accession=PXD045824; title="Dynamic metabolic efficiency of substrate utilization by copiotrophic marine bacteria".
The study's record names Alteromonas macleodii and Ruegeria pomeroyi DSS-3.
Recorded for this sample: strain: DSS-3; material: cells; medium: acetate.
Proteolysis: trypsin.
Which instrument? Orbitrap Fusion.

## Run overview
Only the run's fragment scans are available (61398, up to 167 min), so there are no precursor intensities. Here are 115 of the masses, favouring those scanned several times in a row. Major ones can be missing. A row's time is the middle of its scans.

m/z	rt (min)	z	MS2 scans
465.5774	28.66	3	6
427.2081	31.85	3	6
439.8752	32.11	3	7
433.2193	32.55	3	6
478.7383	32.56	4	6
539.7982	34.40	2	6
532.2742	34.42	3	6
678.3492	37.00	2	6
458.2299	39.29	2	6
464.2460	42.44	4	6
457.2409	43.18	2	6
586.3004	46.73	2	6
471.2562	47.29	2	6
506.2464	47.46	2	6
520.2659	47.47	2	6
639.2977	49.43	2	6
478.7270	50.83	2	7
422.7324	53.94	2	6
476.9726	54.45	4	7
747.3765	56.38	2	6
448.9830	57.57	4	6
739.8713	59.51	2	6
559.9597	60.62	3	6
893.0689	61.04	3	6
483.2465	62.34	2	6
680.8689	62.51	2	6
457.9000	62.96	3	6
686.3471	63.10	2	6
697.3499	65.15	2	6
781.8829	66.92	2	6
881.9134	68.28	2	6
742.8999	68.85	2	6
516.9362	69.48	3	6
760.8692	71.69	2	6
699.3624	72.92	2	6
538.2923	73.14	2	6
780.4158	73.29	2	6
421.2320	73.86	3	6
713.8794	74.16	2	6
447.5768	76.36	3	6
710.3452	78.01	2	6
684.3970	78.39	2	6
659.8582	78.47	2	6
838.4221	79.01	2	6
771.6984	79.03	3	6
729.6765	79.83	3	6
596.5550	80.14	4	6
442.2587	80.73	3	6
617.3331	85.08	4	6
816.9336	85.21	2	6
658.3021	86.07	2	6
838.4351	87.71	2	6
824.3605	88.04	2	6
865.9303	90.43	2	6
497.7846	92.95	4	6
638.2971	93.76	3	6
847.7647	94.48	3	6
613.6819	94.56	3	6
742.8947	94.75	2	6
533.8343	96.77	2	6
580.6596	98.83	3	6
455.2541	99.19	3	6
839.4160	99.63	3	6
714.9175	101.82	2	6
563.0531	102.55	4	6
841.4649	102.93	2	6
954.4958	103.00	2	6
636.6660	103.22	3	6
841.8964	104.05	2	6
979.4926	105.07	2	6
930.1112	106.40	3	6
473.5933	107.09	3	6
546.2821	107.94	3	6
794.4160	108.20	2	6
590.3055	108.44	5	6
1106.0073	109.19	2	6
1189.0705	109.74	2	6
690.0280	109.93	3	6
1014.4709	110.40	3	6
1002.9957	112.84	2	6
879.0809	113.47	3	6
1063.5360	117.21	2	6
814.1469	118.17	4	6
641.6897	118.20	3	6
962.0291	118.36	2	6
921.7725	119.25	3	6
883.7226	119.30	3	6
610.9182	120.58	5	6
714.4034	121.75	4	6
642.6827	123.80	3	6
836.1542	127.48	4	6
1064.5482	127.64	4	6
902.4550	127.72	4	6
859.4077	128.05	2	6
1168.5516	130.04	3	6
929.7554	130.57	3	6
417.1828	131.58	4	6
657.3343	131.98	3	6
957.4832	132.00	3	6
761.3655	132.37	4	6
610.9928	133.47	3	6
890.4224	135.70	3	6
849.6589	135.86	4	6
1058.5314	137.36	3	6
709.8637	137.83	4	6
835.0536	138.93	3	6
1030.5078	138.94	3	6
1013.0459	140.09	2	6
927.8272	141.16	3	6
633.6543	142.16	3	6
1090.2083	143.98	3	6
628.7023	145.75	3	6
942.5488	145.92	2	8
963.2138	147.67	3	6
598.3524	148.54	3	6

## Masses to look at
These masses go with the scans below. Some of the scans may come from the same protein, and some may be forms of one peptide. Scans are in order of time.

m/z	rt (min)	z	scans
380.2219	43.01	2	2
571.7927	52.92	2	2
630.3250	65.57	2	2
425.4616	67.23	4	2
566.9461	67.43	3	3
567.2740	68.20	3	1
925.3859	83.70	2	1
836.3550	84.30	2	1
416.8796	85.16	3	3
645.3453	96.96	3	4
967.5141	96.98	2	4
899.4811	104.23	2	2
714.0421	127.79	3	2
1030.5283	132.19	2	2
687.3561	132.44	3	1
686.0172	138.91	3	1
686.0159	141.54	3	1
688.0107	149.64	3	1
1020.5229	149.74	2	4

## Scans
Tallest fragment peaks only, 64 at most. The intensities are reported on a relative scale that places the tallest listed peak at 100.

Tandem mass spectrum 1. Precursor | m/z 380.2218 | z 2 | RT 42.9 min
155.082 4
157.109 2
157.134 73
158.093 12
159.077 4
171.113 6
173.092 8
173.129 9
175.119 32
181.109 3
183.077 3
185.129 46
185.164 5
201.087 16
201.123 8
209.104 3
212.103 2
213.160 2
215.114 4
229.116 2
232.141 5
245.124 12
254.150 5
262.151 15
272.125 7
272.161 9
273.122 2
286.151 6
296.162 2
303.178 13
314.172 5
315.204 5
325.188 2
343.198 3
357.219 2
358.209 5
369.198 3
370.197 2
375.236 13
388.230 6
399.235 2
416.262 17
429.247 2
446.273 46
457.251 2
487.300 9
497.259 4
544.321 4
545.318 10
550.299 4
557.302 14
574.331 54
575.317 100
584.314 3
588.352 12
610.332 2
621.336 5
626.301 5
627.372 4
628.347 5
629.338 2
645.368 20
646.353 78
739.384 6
Assignment: LAEALSR
Certainty: 99%
Peaks accounted for: y1-H2O at 157.109; a2 at 157.134; y1-NH3 at 158.093; internal AE-CO at 173.092; internal LS-CO at 173.129; y1 at 175.119; internal AE-H2O at 183.077; b2 at 185.129; internal AE at 201.087; internal LS at 201.123; y2-NH3 at 245.124; internal ALS-H2O at 254.150; y2 at 262.151; internal AEA at 272.125; internal ALS at 272.161; b3-H2O at 296.162; b3 at 314.172; y3-NH3 at 358.209; y3 at 375.236; y4-NH3 at 429.247; y4 at 446.273; y5-H2O at 557.302; y5 at 575.317; y6-H2O at 628.347; y6 at 646.353

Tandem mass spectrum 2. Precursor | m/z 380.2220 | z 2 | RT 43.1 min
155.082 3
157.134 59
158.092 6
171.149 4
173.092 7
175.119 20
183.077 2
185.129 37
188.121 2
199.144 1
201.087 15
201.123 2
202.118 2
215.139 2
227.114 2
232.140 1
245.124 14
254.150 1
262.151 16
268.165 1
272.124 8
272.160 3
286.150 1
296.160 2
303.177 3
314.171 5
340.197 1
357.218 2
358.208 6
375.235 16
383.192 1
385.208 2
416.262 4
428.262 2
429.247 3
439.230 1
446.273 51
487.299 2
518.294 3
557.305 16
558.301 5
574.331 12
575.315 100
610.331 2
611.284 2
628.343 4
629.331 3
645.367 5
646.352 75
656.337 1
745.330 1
Same precursor as scan 1 and at about the same time. Recurring here: scan 1's b2, b3, y1, y2, y3, y4, y5 and y6.
Assignment: LAEALSR
Certainty: 99%
Peaks accounted for: a2 at 157.134; y1-NH3 at 158.092; internal AE-CO at 173.092; y1 at 175.119; internal AE-H2O at 183.077; b2 at 185.129; internal AE at 201.087; internal LS at 201.123; y2-NH3 at 245.124; internal ALS-H2O at 254.150; y2 at 262.151; internal AEA at 272.124; internal ALS at 272.160; b3-H2O at 296.160; b3 at 314.171; y3-NH3 at 358.208; y3 at 375.235; b4 at 385.208; y4-H2O at 428.262; y4-NH3 at 429.247; y4 at 446.273; y5-H2O at 557.305; y5 at 575.315; y6-H2O at 628.343; y6-NH3 at 629.331; y6 at 646.352

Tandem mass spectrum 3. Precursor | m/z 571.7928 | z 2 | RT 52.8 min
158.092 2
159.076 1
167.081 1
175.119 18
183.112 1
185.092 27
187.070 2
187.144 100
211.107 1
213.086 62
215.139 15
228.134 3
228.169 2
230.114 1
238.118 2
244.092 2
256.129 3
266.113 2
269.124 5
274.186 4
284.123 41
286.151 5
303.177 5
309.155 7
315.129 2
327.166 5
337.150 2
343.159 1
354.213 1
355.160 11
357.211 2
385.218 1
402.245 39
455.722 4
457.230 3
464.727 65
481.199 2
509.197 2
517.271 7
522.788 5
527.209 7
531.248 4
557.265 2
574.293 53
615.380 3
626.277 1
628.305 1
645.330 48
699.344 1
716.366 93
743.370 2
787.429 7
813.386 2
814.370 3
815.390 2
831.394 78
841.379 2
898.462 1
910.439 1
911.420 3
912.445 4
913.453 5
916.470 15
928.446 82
Assignment: TLPDAAGDVQR
Certainty: 99%
Peaks accounted for: y1-NH3 at 158.092; internal DA-CO at 159.076; y1 at 175.119; internal PD-CO at 185.092; internal DA at 187.070; a2 at 187.144; internal PD at 213.086; b2 at 215.139; internal VQ at 228.134; internal AGD at 244.092; internal PDA at 284.123; y2-NH3 at 286.151; y2 at 303.177; internal DAAG at 315.129; internal DVQ at 343.159; internal PDAA at 355.160; y3-NH3 at 385.218; y3 at 402.245; y9-H2O^2 at 455.722; y9^2 at 464.727; y4 at 517.271; internal PDAAGD at 527.209; y5-NH3 at 557.265; y5 at 574.293; y6-NH3 at 628.305; y6 at 645.330; y7-NH3 at 699.344; y7 at 716.366; y8-H2O at 813.386; y8-NH3 at 814.370; y8 at 831.394; y9-H2O at 910.439; y9-NH3 at 911.420; y9 at 928.446
Probably co-isolated: VKEGDVIEVR [z=2] - b2 at 228.169; y2 at 274.186; b3 at 357.211; y5 at 615.380; y7 at 787.429; y8 at 916.470

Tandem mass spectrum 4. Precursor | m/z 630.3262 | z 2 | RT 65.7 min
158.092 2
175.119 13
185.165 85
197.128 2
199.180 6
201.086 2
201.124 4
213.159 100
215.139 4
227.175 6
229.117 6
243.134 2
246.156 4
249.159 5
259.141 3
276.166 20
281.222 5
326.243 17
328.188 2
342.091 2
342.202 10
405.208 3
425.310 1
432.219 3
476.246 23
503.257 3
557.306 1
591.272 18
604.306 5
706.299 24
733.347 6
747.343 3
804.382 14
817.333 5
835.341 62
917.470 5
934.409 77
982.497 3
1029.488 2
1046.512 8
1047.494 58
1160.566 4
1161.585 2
Assignment: VLIVEDDAETR
Certainty: 99%
Peaks accounted for: y1-NH3 at 158.092; y1 at 175.119; a2 at 185.165; internal LI-CO at 199.180; internal AE at 201.086; internal VE-CO at 201.124; b2 at 213.159; internal LI at 227.175; internal VE at 229.117; y2-NH3 at 259.141; y2 at 276.166; b3 at 326.243; internal IVE at 342.202; y3 at 405.208; b4 at 425.310; y4 at 476.246; y5 at 591.272; y6 at 706.299; y7-H2O at 817.333; y7 at 835.341; y8 at 934.409; y9-H2O at 1029.488; y9 at 1047.494

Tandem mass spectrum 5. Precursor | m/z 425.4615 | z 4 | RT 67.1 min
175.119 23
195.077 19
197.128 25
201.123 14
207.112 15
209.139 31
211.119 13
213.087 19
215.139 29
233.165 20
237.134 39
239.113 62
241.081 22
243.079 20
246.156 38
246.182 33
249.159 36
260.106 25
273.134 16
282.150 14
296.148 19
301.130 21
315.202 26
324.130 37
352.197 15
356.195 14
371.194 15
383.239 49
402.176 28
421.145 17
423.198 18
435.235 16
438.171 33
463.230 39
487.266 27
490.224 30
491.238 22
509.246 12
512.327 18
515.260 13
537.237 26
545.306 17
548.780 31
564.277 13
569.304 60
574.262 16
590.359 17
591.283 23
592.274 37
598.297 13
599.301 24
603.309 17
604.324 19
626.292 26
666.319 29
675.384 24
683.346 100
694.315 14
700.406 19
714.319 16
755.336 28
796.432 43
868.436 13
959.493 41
Assignment: MQELTHYINGEHVK
Certainty: 99%
Peaks accounted for: b2-NH3 at 243.079; y2 at 246.182; b2 at 260.106; internal GEH at 324.130; internal LTH at 352.197; internal QEL at 371.194; y3 at 383.239; internal THY at 402.176; internal GEHV at 423.198; internal NGEH at 438.171; internal LTHY at 515.260; y9^2 at 548.780; y5 at 569.304; y10^2 at 599.301; y6-NH3 at 666.319; y6 at 683.346; y7 at 796.432; y8 at 959.493

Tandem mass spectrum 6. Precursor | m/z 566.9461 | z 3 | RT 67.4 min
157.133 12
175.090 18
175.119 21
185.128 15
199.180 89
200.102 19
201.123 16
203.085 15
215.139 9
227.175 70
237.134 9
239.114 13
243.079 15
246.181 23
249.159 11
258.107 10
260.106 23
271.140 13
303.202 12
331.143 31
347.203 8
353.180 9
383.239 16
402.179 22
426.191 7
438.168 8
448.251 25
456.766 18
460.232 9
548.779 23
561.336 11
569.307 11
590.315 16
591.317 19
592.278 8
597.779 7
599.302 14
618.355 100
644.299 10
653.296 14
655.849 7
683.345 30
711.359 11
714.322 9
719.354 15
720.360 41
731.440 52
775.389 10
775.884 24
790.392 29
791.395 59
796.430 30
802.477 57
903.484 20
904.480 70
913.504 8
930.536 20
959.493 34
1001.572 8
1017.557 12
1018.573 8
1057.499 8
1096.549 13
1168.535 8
Same neutral mass as scan 5, in a different charge state and at about the same time. The peaks in common include that scan's y2, y3, y5, y6, y7, y8, y9^2 and y10^2.
Assignment: MQELTHYINGEHVK
Certainty: 99%
Peaks accounted for: b2-NH3 at 243.079; y2 at 246.181; b2 at 260.106; y3 at 383.239; internal THY at 402.179; y9^2 at 548.779; y5 at 569.307; y10^2 at 599.302; y11^2 at 655.849; y6 at 683.345; y12-H2O^2 at 711.359; y12^2 at 720.360; y13-H2O^2 at 775.389; y13-NH3^2 at 775.884; y7 at 796.430; y8 at 959.493; y9 at 1096.549

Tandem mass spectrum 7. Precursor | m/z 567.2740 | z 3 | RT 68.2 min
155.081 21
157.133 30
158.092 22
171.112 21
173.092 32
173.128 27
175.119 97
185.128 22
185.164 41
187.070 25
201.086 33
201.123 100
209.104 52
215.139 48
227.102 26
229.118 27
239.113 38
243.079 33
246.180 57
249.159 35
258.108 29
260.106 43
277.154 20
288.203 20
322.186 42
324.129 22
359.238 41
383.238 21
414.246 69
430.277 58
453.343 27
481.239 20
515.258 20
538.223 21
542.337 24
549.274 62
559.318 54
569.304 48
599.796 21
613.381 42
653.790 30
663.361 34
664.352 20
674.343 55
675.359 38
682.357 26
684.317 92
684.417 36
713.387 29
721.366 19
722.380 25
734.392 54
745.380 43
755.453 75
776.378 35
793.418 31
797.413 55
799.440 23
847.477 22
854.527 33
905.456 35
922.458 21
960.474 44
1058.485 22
Against scan 5, this peptide measures about 0.98 Da heavier. Recurring here: scan 5's b2, y2, y3 and y5. Shifted by that mass, divided by the ion's charge: scan 5's y7 to 797.413, y8 to 960.474, y9^2 to 549.274, y10^2 to 599.796.
Assignment: MQELTHYIN[+0.9840]GEHVK
Certainty: 99%
Peaks accounted for: b2-NH3 at 243.079; y2 at 246.180; b2 at 260.106; y3 at 383.238; y9^2 at 549.274; y5 at 569.304; y10^2 at 599.796; y13-NH3^2 at 776.378; y7 at 797.413; y8 at 960.474

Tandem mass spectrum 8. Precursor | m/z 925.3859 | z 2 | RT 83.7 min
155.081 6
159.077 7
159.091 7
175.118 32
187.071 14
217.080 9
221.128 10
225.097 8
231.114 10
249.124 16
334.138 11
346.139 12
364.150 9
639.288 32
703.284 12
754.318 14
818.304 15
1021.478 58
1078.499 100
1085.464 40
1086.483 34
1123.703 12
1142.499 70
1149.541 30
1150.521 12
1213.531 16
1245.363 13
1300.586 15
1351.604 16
Assignment: GEFTDSAGPGIDM[+15.9949]YSMR
Certainty: 60%
Alternatives: GEFTDSAGPGIDMYSM[+15.9949]R 35%
Fragments explained for the leading candidate: a2 at 159.077; y1 at 175.118; b2 at 187.071; b3 at 334.138; internal FTD-H2O at 346.139; internal FTD at 364.150; y5-CH4SO at 639.288; y5 at 703.284; y6-CH4SO at 754.318; y6 at 818.304; y9-CH4SO at 1021.478; y10-CH4SO at 1078.499; y9 at 1085.464; y10 at 1142.499; y11 at 1213.531; y12 at 1300.586

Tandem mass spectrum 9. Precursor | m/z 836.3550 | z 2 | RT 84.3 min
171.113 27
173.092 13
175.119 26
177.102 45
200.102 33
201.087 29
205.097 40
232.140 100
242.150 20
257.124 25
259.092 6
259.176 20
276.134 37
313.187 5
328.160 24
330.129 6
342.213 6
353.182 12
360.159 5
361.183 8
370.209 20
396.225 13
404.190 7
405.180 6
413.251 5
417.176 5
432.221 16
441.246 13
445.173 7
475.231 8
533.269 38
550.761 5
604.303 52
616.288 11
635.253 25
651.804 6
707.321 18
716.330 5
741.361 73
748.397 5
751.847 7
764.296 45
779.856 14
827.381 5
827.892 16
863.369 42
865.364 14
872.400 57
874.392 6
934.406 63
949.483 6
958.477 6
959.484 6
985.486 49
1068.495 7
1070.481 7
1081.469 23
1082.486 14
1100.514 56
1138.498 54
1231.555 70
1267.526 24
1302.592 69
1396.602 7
Assignment: GFAEEGFAVEC[+57.0215]AGDGR
Certainty: 99%
Peaks accounted for: y1 at 175.119; a2 at 177.102; b2 at 205.097; y2 at 232.140; b3 at 276.134; internal AEE at 330.129; y4 at 404.190; b4 at 405.180; y5 at 475.231; y6 at 635.253; y7 at 764.296; y8 at 863.369; y9 at 934.406; y10 at 1081.469; y11 at 1138.498; y12 at 1267.526; y13 at 1396.602
Probably co-isolated: LGAQAMDLMHATAEGR [z=2] - b2 at 171.113; b3 at 242.150; y3 at 361.183; b4 at 370.209; y4 at 432.221; b5 at 441.246; y5 at 533.269; y6 at 604.303; y7 at 741.361; y8 at 872.400; y9 at 985.486; b10 at 1068.495; y10 at 1100.514; y11 at 1231.555; y12 at 1302.592

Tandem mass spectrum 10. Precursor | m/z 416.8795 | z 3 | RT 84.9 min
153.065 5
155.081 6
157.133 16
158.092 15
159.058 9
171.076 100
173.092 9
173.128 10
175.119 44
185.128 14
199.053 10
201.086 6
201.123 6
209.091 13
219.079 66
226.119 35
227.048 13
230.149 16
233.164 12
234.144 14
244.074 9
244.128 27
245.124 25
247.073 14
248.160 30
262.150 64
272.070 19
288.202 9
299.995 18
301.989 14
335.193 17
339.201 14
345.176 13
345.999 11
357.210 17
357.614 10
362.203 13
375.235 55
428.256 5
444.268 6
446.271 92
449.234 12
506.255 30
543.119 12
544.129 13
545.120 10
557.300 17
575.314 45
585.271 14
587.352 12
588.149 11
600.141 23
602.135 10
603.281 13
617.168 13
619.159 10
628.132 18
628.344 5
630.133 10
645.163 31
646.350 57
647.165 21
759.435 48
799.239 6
Compared with scan 2, the neutral mass is about 489.19 Da heavier. The peaks in common include scan 2's y1, y2, y3, y4, y5 and y6.
Assignment: DMDKLAEALSR
Certainty: 99%
Peaks accounted for: internal LA-CO at 157.133; y1-NH3 at 158.092; internal AE-CO at 173.092; internal LS-CO at 173.128; y1 at 175.119; internal LA at 185.128; internal AE at 201.086; internal LS at 201.123; a2 at 219.079; internal DK at 244.128; y2-NH3 at 245.124; b2 at 247.073; y2 at 262.150; internal DKL at 357.210; y3 at 375.235; y8^2 at 444.268; y4 at 446.271; y5-H2O at 557.300; y5 at 575.314; b5-H2O at 585.271; b5 at 603.281; y6-H2O at 628.344; y6 at 646.350; y7 at 759.435

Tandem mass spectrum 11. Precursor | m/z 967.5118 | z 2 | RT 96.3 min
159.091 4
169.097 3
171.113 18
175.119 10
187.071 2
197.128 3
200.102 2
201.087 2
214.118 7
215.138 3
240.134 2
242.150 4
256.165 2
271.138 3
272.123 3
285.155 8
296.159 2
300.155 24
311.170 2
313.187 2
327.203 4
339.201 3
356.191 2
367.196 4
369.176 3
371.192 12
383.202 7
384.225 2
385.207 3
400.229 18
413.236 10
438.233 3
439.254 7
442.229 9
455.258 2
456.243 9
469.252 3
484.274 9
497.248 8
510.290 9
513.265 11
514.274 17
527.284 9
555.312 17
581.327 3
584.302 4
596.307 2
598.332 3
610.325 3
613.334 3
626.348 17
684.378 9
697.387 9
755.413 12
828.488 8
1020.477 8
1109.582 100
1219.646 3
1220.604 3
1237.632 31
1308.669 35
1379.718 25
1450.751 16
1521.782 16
Assignment: AVEIAAAAQPAWAAVNPQR
Certainty: 99%
Peaks accounted for: immonium W at 159.091; internal PA at 169.097; b2 at 171.113; y1 at 175.119; internal AQ at 200.102; internal VN at 214.118; internal AAV at 242.150; internal IAA at 256.165; internal AAQ at 271.138; internal AVN at 285.155; b3 at 300.155; internal VNP at 311.170; internal IAAA at 327.203; internal AAVN at 356.191; y3-NH3 at 383.202; internal EIAA at 385.207; y3 at 400.229; b4 at 413.236; b5 at 484.274; y4-NH3 at 497.248; y4 at 514.274; b6 at 555.312; y5-NH3 at 596.307; y5 at 613.334; b7 at 626.348; y6 at 684.378; b8 at 697.387; y7 at 755.413; y10 at 1109.582; y11-NH3 at 1220.604; y11 at 1237.632; y12 at 1308.669; y13 at 1379.718; y14 at 1450.751; y15 at 1521.782

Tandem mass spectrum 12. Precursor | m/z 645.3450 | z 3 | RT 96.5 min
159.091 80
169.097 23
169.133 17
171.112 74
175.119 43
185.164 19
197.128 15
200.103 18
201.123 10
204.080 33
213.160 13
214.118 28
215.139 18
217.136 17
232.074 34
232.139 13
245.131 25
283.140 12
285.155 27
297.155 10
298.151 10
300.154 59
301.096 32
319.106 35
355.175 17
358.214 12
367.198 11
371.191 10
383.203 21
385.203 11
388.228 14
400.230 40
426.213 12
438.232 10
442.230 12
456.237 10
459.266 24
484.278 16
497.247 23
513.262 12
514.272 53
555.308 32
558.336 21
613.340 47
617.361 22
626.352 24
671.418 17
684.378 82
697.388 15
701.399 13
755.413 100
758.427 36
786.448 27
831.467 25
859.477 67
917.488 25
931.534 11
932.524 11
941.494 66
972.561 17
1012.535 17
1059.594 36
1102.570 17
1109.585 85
The same neutral mass as scan 11, in a different charge state and at about the same time. Recurring here: that scan's b8, y1, y3, y4, y5, y6, y7 and y10.
Assignment: AVEIAAAAQPAWAAVNPQR
Certainty: 99%
Peaks accounted for: immonium W at 159.091; internal PA at 169.097; b2 at 171.112; y1 at 175.119; internal AQ at 200.103; internal VN at 214.118; internal AVN at 285.155; internal AQP at 297.155; b3 at 300.154; internal PAW at 355.175; y3-NH3 at 383.203; y3 at 400.230; internal PAWA at 426.213; b5 at 484.278; y4-NH3 at 497.247; y4 at 514.272; b6 at 555.308; y5 at 613.340; b7 at 626.352; y6 at 684.378; b8 at 697.388; y7 at 755.413; y8 at 941.494; y9 at 1012.535; y10 at 1109.585
Probably co-isolated: C[+57.0215]ASITGGWVALR [z=2] - b2 at 232.074; b3 at 319.106; y7 at 758.427; y8 at 859.477; y9 at 972.561; y10 at 1059.594

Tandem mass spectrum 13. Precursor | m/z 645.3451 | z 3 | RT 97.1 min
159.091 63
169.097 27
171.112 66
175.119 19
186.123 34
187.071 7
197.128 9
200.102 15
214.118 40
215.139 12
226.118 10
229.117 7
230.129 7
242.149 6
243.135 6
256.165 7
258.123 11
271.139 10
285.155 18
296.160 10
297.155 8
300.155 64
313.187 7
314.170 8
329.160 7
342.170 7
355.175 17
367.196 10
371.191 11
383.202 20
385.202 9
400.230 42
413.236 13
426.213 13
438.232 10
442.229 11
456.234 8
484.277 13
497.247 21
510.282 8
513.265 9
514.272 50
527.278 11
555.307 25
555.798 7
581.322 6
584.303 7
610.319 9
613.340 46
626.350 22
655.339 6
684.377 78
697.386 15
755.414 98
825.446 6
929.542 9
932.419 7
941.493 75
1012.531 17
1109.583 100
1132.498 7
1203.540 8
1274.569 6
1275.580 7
The same precursor as scan 12. Shared peaks include scan 12's y3, y4, y5, y6, y7, y8, y9 and y10.
Assignment: AVEIAAAAQPAWAAVNPQR
Certainty: 99%
Peaks accounted for: immonium W at 159.091; internal PA at 169.097; b2 at 171.112; y1 at 175.119; internal VN-CO at 186.123; internal AQ at 200.102; internal VN at 214.118; internal EI-CO at 215.139; internal QP at 226.118; internal VE at 229.117; internal AW-CO at 230.129; internal AAV at 242.149; internal EI at 243.135; internal IAA at 256.165; internal AW at 258.123; internal AAQ at 271.139; internal AVN at 285.155; internal EIA-H2O at 296.160; internal AQP at 297.155; b3 at 300.155; internal EIA at 314.170; internal AWA at 329.160; internal PAW at 355.175; y3-NH3 at 383.202; y3 at 400.230; b4 at 413.236; internal PAWA at 426.213; b5 at 484.277; y4-NH3 at 497.247; y4 at 514.272; b6 at 555.307; y5 at 613.340; b7 at 626.350; y6 at 684.377; b8 at 697.386; y7 at 755.414; b9 at 825.446; y8 at 941.493; y9 at 1012.531; y10 at 1109.583

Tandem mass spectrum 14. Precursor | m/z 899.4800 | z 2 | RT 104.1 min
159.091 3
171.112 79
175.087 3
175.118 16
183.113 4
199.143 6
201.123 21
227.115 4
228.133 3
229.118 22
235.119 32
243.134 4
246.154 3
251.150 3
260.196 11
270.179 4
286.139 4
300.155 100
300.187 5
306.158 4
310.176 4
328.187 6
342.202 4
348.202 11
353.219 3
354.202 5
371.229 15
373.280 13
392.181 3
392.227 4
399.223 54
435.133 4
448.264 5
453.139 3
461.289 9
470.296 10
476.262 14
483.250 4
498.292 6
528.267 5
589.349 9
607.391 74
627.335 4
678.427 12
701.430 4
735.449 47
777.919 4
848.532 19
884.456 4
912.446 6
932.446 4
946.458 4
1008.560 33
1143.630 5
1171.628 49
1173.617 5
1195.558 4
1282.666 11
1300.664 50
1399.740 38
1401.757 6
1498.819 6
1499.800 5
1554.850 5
Assignment: GLEVVEYC[+57.0215]IGAPHLLK
Certainty: 99%
Peaks accounted for: b2 at 171.112; internal VV at 199.143; internal EV-CO at 201.123; internal EV at 229.118; internal PH at 235.119; internal LE at 243.134; internal HL at 251.150; y2 at 260.196; b3 at 300.155; internal APH at 306.158; internal EVV-H2O at 310.176; internal EVV at 328.187; internal LEV at 342.202; internal PHL at 348.202; a4 at 371.229; y3 at 373.280; internal VEY at 392.181; b4 at 399.223; internal EYC[+57.0215]-H2O at 435.133; internal EYC[+57.0215] at 453.139; internal PHLL at 461.289; a5 at 470.296; b5 at 498.292; y5 at 607.391; b6 at 627.335; y6 at 678.427; y7 at 735.449; y8 at 848.532; y9 at 1008.560; y10 at 1171.628; y11-H2O at 1282.666; y11 at 1300.664; y12 at 1399.740

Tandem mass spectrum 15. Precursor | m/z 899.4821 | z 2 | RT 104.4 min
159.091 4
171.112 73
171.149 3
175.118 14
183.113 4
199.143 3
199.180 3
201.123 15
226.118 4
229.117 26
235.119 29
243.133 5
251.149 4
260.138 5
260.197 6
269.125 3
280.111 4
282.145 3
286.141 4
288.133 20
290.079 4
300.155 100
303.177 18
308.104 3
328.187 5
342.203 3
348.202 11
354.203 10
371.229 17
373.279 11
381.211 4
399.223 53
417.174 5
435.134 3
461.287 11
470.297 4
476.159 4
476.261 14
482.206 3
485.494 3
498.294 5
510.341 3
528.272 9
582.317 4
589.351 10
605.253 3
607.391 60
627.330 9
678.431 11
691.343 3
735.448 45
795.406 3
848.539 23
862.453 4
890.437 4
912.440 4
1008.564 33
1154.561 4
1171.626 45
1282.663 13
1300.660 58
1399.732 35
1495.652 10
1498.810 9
The same precursor as scan 14 and at about the same time. Recurring here: that scan's y5, y6, y7, y8, y9, y10, y11 and y12.
Assignment: GLEVVEYC[+57.0215]IGAPHLLK
Certainty: 99%
Peaks accounted for: b2 at 171.112; internal VV-CO at 171.149; internal VV at 199.143; internal EV-CO at 201.123; internal GAP at 226.118; internal EV at 229.117; internal PH at 235.119; internal LE at 243.133; internal HL at 251.149; y2 at 260.197; b3-H2O at 282.145; b3 at 300.155; internal EVV at 328.187; internal LEV at 342.203; internal PHL at 348.202; a4 at 371.229; y3 at 373.279; b4-H2O at 381.211; b4 at 399.223; internal PHLL at 461.287; a5 at 470.297; b5 at 498.294; y4 at 510.341; y5 at 607.391; b6 at 627.330; y6 at 678.431; y7 at 735.448; y8 at 848.539; y15-NH3^2 at 862.453; y9 at 1008.564; y10 at 1171.626; y11-H2O at 1282.663; y11 at 1300.660; y12 at 1399.732; y13 at 1498.810

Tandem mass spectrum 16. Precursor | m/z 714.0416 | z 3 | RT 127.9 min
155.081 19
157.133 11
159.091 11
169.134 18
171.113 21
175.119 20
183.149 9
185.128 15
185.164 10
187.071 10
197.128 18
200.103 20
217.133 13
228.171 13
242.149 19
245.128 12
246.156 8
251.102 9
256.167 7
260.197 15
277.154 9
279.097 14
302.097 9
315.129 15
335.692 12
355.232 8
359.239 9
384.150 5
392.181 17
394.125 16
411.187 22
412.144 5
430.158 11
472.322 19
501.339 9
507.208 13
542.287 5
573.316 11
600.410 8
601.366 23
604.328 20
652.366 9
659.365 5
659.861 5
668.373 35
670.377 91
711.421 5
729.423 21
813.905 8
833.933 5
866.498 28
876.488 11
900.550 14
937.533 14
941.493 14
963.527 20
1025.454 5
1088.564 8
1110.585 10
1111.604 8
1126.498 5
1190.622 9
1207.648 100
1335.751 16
Assignment: AGADDYLVKPFSFQELLAR
Certainty: 99%
Peaks accounted for: y1 at 175.119; b3 at 200.103; y2 at 246.156; internal ADD at 302.097; b4 at 315.129; y3 at 359.239; internal DYL at 392.181; internal DDY at 394.125; b5-H2O at 412.144; b5 at 430.158; y4 at 472.322; internal DDYL at 507.208; y5 at 601.366; y10^2 at 604.328; y11-H2O^2 at 659.365; y11-NH3^2 at 659.861; y11^2 at 668.373; y6-H2O at 711.421; y6 at 729.423; y7 at 876.488; y8 at 963.527; y9 at 1110.585; y10-NH3 at 1190.622; y10 at 1207.648; y11 at 1335.751
Probably co-isolated: VAALLSGDVDFIAPVPPTDLK [z=3] - b2 at 171.113; b3 at 242.149; y2 at 260.197; b4 at 355.232; y6 at 670.377; y8 at 866.498; y9 at 937.533; b10 at 941.493; b11 at 1088.564

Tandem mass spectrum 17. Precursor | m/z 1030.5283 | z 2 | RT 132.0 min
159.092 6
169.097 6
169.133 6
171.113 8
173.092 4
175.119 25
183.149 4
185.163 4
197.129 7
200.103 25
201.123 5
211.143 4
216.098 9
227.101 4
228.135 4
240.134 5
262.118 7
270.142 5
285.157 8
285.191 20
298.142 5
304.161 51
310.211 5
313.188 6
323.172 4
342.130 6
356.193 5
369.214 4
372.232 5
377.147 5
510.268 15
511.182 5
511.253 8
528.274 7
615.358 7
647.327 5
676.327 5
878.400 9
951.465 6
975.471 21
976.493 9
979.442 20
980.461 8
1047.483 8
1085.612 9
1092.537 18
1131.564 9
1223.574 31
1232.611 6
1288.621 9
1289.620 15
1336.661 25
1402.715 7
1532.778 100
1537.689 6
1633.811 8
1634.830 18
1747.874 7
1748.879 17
Assignment: AAGLNTPVIMLTAMSAVDER
Certainty: 99%
Peaks accounted for: internal PV-CO at 169.133; internal GL at 171.113; internal TA at 173.092; y1 at 175.119; internal PV at 197.129; b3 at 200.103; internal NT at 216.098; internal LN at 228.135; internal GLN at 285.157; a4 at 285.191; y2 at 304.161; internal PVI at 310.211; b4 at 313.188; internal AGLN at 356.193; b6-H2O at 510.268; b6-NH3 at 511.253; b6 at 528.274; y6 at 676.327; y8 at 878.400; y9 at 979.442; y10 at 1092.537; y11 at 1223.574; y12 at 1336.661; y14 at 1532.778; y15 at 1633.811; y16 at 1747.874

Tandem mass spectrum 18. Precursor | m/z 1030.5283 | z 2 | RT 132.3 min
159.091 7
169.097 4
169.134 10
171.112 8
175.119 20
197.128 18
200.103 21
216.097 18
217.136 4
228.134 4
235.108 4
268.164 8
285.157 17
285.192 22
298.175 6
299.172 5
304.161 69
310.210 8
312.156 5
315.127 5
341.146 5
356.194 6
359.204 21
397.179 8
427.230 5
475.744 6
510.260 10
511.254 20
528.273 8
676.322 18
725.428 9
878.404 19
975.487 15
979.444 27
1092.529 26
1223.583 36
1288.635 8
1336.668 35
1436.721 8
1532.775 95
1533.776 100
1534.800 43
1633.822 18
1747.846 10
The same precursor as scan 17 and at about the same time. Shared peaks include scan 17's y8, y9, y10, y11, y12, y14, y15 and y16.
Assignment: AAGLNTPVIMLTAMSAVDER
Certainty: 99%
Peaks accounted for: internal PV-CO at 169.134; internal GL at 171.112; y1 at 175.119; internal PV at 197.128; b3 at 200.103; internal NT at 216.097; internal LN at 228.134; internal GLN at 285.157; internal TPV at 298.175; y2 at 304.161; internal PVI at 310.210; internal AGLN at 356.194; b5 at 427.230; b6-H2O at 510.260; b6-NH3 at 511.254; b6 at 528.273; y6 at 676.322; y8 at 878.404; y9 at 979.444; y10 at 1092.529; y11 at 1223.583; y12 at 1336.668; y14 at 1532.775; y14 13C at 1533.776; y15 at 1633.822; y16 at 1747.846

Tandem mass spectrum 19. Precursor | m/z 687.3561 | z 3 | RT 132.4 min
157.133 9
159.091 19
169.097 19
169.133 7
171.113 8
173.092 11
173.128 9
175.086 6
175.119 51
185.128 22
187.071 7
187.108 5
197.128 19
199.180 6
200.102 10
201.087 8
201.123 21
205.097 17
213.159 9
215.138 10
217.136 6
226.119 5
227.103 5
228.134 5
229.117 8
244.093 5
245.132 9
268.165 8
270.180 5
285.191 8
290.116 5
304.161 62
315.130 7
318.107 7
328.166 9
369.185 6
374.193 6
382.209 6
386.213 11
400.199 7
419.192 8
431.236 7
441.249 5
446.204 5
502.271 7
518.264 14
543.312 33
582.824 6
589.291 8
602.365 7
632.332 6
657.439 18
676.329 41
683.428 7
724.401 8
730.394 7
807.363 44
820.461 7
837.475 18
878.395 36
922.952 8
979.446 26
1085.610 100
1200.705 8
Same neutral mass as scan 17, in a different charge state and at about the same time. The peaks in common include scan 17's b3, y1, y2, y6, y8 and y9.
Assignment: AAGLNTPVIMLTAMSAVDER
Certainty: 99%
Peaks accounted for: y1 at 175.119; b3 at 200.102; internal AMS at 290.116; y2 at 304.161; y3 at 419.192; internal PVIM at 441.249; y4 at 518.264; y5 at 589.291; y6 at 676.329; b8 at 724.401; y7 at 807.363; b9-NH3 at 820.461; b9 at 837.475; y8 at 878.395; y9 at 979.446

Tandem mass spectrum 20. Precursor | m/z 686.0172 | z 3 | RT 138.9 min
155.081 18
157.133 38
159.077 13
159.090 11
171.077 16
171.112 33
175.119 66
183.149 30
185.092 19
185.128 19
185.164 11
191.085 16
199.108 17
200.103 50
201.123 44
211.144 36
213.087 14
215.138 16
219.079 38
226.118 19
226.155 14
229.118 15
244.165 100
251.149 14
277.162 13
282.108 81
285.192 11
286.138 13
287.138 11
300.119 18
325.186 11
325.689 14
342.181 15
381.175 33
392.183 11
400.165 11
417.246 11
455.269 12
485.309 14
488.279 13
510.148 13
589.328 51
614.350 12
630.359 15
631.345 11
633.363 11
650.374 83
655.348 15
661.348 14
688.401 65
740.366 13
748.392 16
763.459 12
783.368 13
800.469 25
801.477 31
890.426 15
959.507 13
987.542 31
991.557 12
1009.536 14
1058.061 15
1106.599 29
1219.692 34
Assignment: DPSVPLMLAELM[+15.9949]EEAGLPK
Certainty: 90%
Peaks accounted for: a2 at 185.092; b2 at 213.087; y2-H2O at 226.155; y2 at 244.165; b3-H2O at 282.108; b3 at 300.119; b4-H2O at 381.175; internal PLML at 455.269; y5 at 485.309; y6 at 614.350; internal PLMLAE at 655.348; b7 at 740.366; y8 at 890.426
Probably co-isolated: AGALSMVPTTSSATHLIDEVLPHLAGR [z=4] - y1 at 175.119; b3 at 200.103; y6 at 650.374; y7 at 763.459; y10 at 1106.599

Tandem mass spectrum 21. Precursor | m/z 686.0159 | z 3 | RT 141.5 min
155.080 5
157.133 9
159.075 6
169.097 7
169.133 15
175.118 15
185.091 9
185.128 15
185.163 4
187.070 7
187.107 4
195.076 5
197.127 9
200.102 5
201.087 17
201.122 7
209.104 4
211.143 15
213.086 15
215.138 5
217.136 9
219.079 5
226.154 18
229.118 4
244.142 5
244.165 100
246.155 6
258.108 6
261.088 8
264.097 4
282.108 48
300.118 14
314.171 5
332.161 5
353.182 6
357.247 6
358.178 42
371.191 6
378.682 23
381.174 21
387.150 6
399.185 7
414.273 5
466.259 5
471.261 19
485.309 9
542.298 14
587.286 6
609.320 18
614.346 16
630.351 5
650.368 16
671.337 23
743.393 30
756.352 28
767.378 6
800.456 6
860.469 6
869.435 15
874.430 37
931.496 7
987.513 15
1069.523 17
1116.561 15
The same precursor as scan 20, but 3 min later. A modification may sit on another residue here, which would move the fragments between the two sites. Shared peaks include scan 20's b2, b3, y2, y5 and y6.
Assignment: DPSVPLM[+15.9949]LAELMEEAGLPK
Certainty: 99%
Peaks accounted for: internal LA-CO at 157.133; internal SV-H2O at 169.097; internal VP-CO at 169.133; a2 at 185.091; internal LA at 185.128; internal SV at 187.107; b2-H2O at 195.076; internal VP at 197.127; internal AE at 201.087; internal PL at 211.143; b2 at 213.086; y2-H2O at 226.154; y2 at 244.165; internal EAG at 258.108; internal ME at 261.088; b3-H2O at 282.108; b3 at 300.118; internal LAE at 314.171; internal M[+15.9949]LA at 332.161; y3 at 357.247; internal PLM[+15.9949] at 358.178; a4 at 371.191; b4-H2O at 381.174; internal EEAG at 387.150; b4 at 399.185; y4 at 414.273; internal PLM[+15.9949]L at 471.261; y5 at 485.309; internal PLM[+15.9949]LA at 542.298; b6 at 609.320; y6 at 614.346; internal PLM[+15.9949]LAE at 671.337; y7 at 743.393; b7 at 756.352; b8 at 869.435; y8 at 874.430; y9 at 987.513; b10 at 1069.523; y10 at 1116.561

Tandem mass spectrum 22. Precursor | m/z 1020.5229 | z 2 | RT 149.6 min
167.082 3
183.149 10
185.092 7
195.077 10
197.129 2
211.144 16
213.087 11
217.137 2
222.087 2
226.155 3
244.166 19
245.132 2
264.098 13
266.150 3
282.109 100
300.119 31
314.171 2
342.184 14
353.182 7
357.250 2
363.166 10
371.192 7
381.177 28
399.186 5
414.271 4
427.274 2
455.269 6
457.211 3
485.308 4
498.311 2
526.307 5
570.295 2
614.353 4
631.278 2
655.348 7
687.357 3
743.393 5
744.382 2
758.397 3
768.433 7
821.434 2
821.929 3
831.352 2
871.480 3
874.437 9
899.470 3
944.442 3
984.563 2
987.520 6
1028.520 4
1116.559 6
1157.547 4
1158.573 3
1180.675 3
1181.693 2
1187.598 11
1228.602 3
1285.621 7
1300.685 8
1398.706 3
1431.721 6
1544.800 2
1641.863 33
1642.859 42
Relative to scan 21, the neutral mass is about 15.99 Da lighter. The peaks in common include scan 21's y3, y4, y5, y6, y7, y8, y9 and y10.
Assignment: DPSVPLMLAELMEEAGLPK
Certainty: 99%
Peaks accounted for: internal PL-CO at 183.149; a2 at 185.092; b2-H2O at 195.077; internal VP at 197.129; internal PL at 211.144; b2 at 213.087; internal LM-CO at 217.137; y2-H2O at 226.155; y2 at 244.166; internal LM at 245.132; b3-H2O at 282.109; b3 at 300.119; internal LAE at 314.171; internal PLM at 342.184; y3 at 357.250; a4 at 371.192; b4-H2O at 381.177; b4 at 399.186; y4 at 414.271; internal PLML at 455.269; y5 at 485.308; internal PLMLA at 526.307; y6 at 614.353; internal PLMLAE at 655.348; y7 at 743.393; y15^2 at 821.434; y15^2 13C at 821.929; y8 at 874.437; y9 at 987.520; y10 at 1116.559; y11 at 1187.598; y12 at 1300.685; y13 at 1431.721; y14 at 1544.800; y15 at 1641.863; y15 13C at 1642.859

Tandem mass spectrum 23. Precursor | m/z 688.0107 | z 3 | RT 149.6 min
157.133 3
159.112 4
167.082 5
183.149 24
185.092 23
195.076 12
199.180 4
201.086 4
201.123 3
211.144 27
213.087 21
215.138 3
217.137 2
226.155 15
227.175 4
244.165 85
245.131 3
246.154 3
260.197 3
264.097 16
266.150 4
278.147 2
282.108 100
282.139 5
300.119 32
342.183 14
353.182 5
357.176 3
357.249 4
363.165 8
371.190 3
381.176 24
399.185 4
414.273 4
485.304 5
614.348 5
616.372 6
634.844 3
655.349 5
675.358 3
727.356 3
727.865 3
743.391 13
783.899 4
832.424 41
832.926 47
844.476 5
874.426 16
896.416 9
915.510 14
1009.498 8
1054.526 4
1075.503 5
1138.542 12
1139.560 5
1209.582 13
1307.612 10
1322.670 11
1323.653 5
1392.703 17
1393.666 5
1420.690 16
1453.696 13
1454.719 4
Relative to scan 22, the neutral mass is about 21.98 Da heavier. Recurring here: that scan's b4, y2, y3, y4, y5, y6, y7 and y8. Shifted by that mass, divided by the ion's charge: that scan's y10 to 1138.542, y11 to 1209.582, y12 to 1322.670, y13 to 1453.696, y15^2 to 832.424.
Assignment: DPSVPLMLAELMEEAGLPK plus a sodium ion in place of a proton (+21.982 Da), site not determined
Certainty: 90%
Peaks accounted for: internal PL-CO at 183.149; a2 at 185.092; b2-H2O at 195.076; internal EA at 201.086; internal PL at 211.144; b2 at 213.087; internal LM-CO at 217.137; y2-H2O at 226.155; y2 at 244.165; internal LM at 245.131; b3-H2O at 282.108; b3 at 300.119; internal PLM at 342.183; y3 at 357.249; a4 at 371.190; b4-H2O at 381.176; b4 at 399.185; y4 at 414.273; y5 at 485.304; y6 at 614.348; y13^2 at 727.356; y7 at 743.391; y14^2 at 783.899; y15^2 at 832.424; y15^2 13C at 832.926; y8 at 874.426; b10 at 1075.503; y10 at 1138.542; y11 at 1209.582; y12 at 1322.670; y13 at 1453.696

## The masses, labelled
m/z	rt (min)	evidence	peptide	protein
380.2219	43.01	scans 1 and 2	LAEALSR	mmsA
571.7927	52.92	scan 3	TLPDAAGDVQR	mmsA
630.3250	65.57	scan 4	VLIVEDDAETR	DNA-binding response regulator (Q5LSZ0)
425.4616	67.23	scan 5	MQELTHYINGEHVK	mmsA
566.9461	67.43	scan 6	MQELTHYINGEHVK	mmsA
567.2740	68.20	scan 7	MQELTHYIN[+0.9840]GEHVK	mmsA
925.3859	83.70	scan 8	GEFTDSAGPGIDM[+15.9949]YSMR (site uncertain)	mmsA
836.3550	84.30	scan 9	GFAEEGFAVEC[+57.0215]AGDGR	DNA-binding response regulator (Q5LSZ0)
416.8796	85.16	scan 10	DMDKLAEALSR	mmsA
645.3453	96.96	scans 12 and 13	AVEIAAAAQPAWAAVNPQR	mmsA
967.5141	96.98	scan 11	AVEIAAAAQPAWAAVNPQR	mmsA
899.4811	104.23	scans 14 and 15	GLEVVEYC[+57.0215]IGAPHLLK	mmsA
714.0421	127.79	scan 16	AGADDYLVKPFSFQELLAR	DNA-binding response regulator (Q5LSZ0)
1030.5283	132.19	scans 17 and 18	AAGLNTPVIMLTAMSAVDER	DNA-binding response regulator (Q5LSZ0)
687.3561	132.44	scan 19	AAGLNTPVIMLTAMSAVDER	DNA-binding response regulator (Q5LSZ0)
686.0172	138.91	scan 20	DPSVPLMLAELM[+15.9949]EEAGLPK	mmsA
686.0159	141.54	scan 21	DPSVPLM[+15.9949]LAELMEEAGLPK	mmsA
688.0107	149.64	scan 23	DPSVPLMLAELMEEAGLPK with a sodium ion in place of a proton (+21.982 Da) (unlocalised)	mmsA
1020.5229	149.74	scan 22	DPSVPLMLAELMEEAGLPK	mmsA

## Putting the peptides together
- Scans 1, 2, 3, 5, 6, 7, 8, 10, 11, 12, 13, 14, 15, 20, 21, 22 and 23: 8 peptides of methylmalonate-semialdehyde dehydrogenase (CoA acylating) (mmsA, Q5LRC6). These scans cover residues 1-14, 46-64, 79-89, 94-137 and 178-196 of its 499 residues.
- Scans 4, 9, 16, 17, 18 and 19: 4 peptides of DNA-binding response regulator (SPO1624, Q5LSZ0). These scans cover residues 5-15, 21-36, 70-89 and 95-113 of its 226 residues.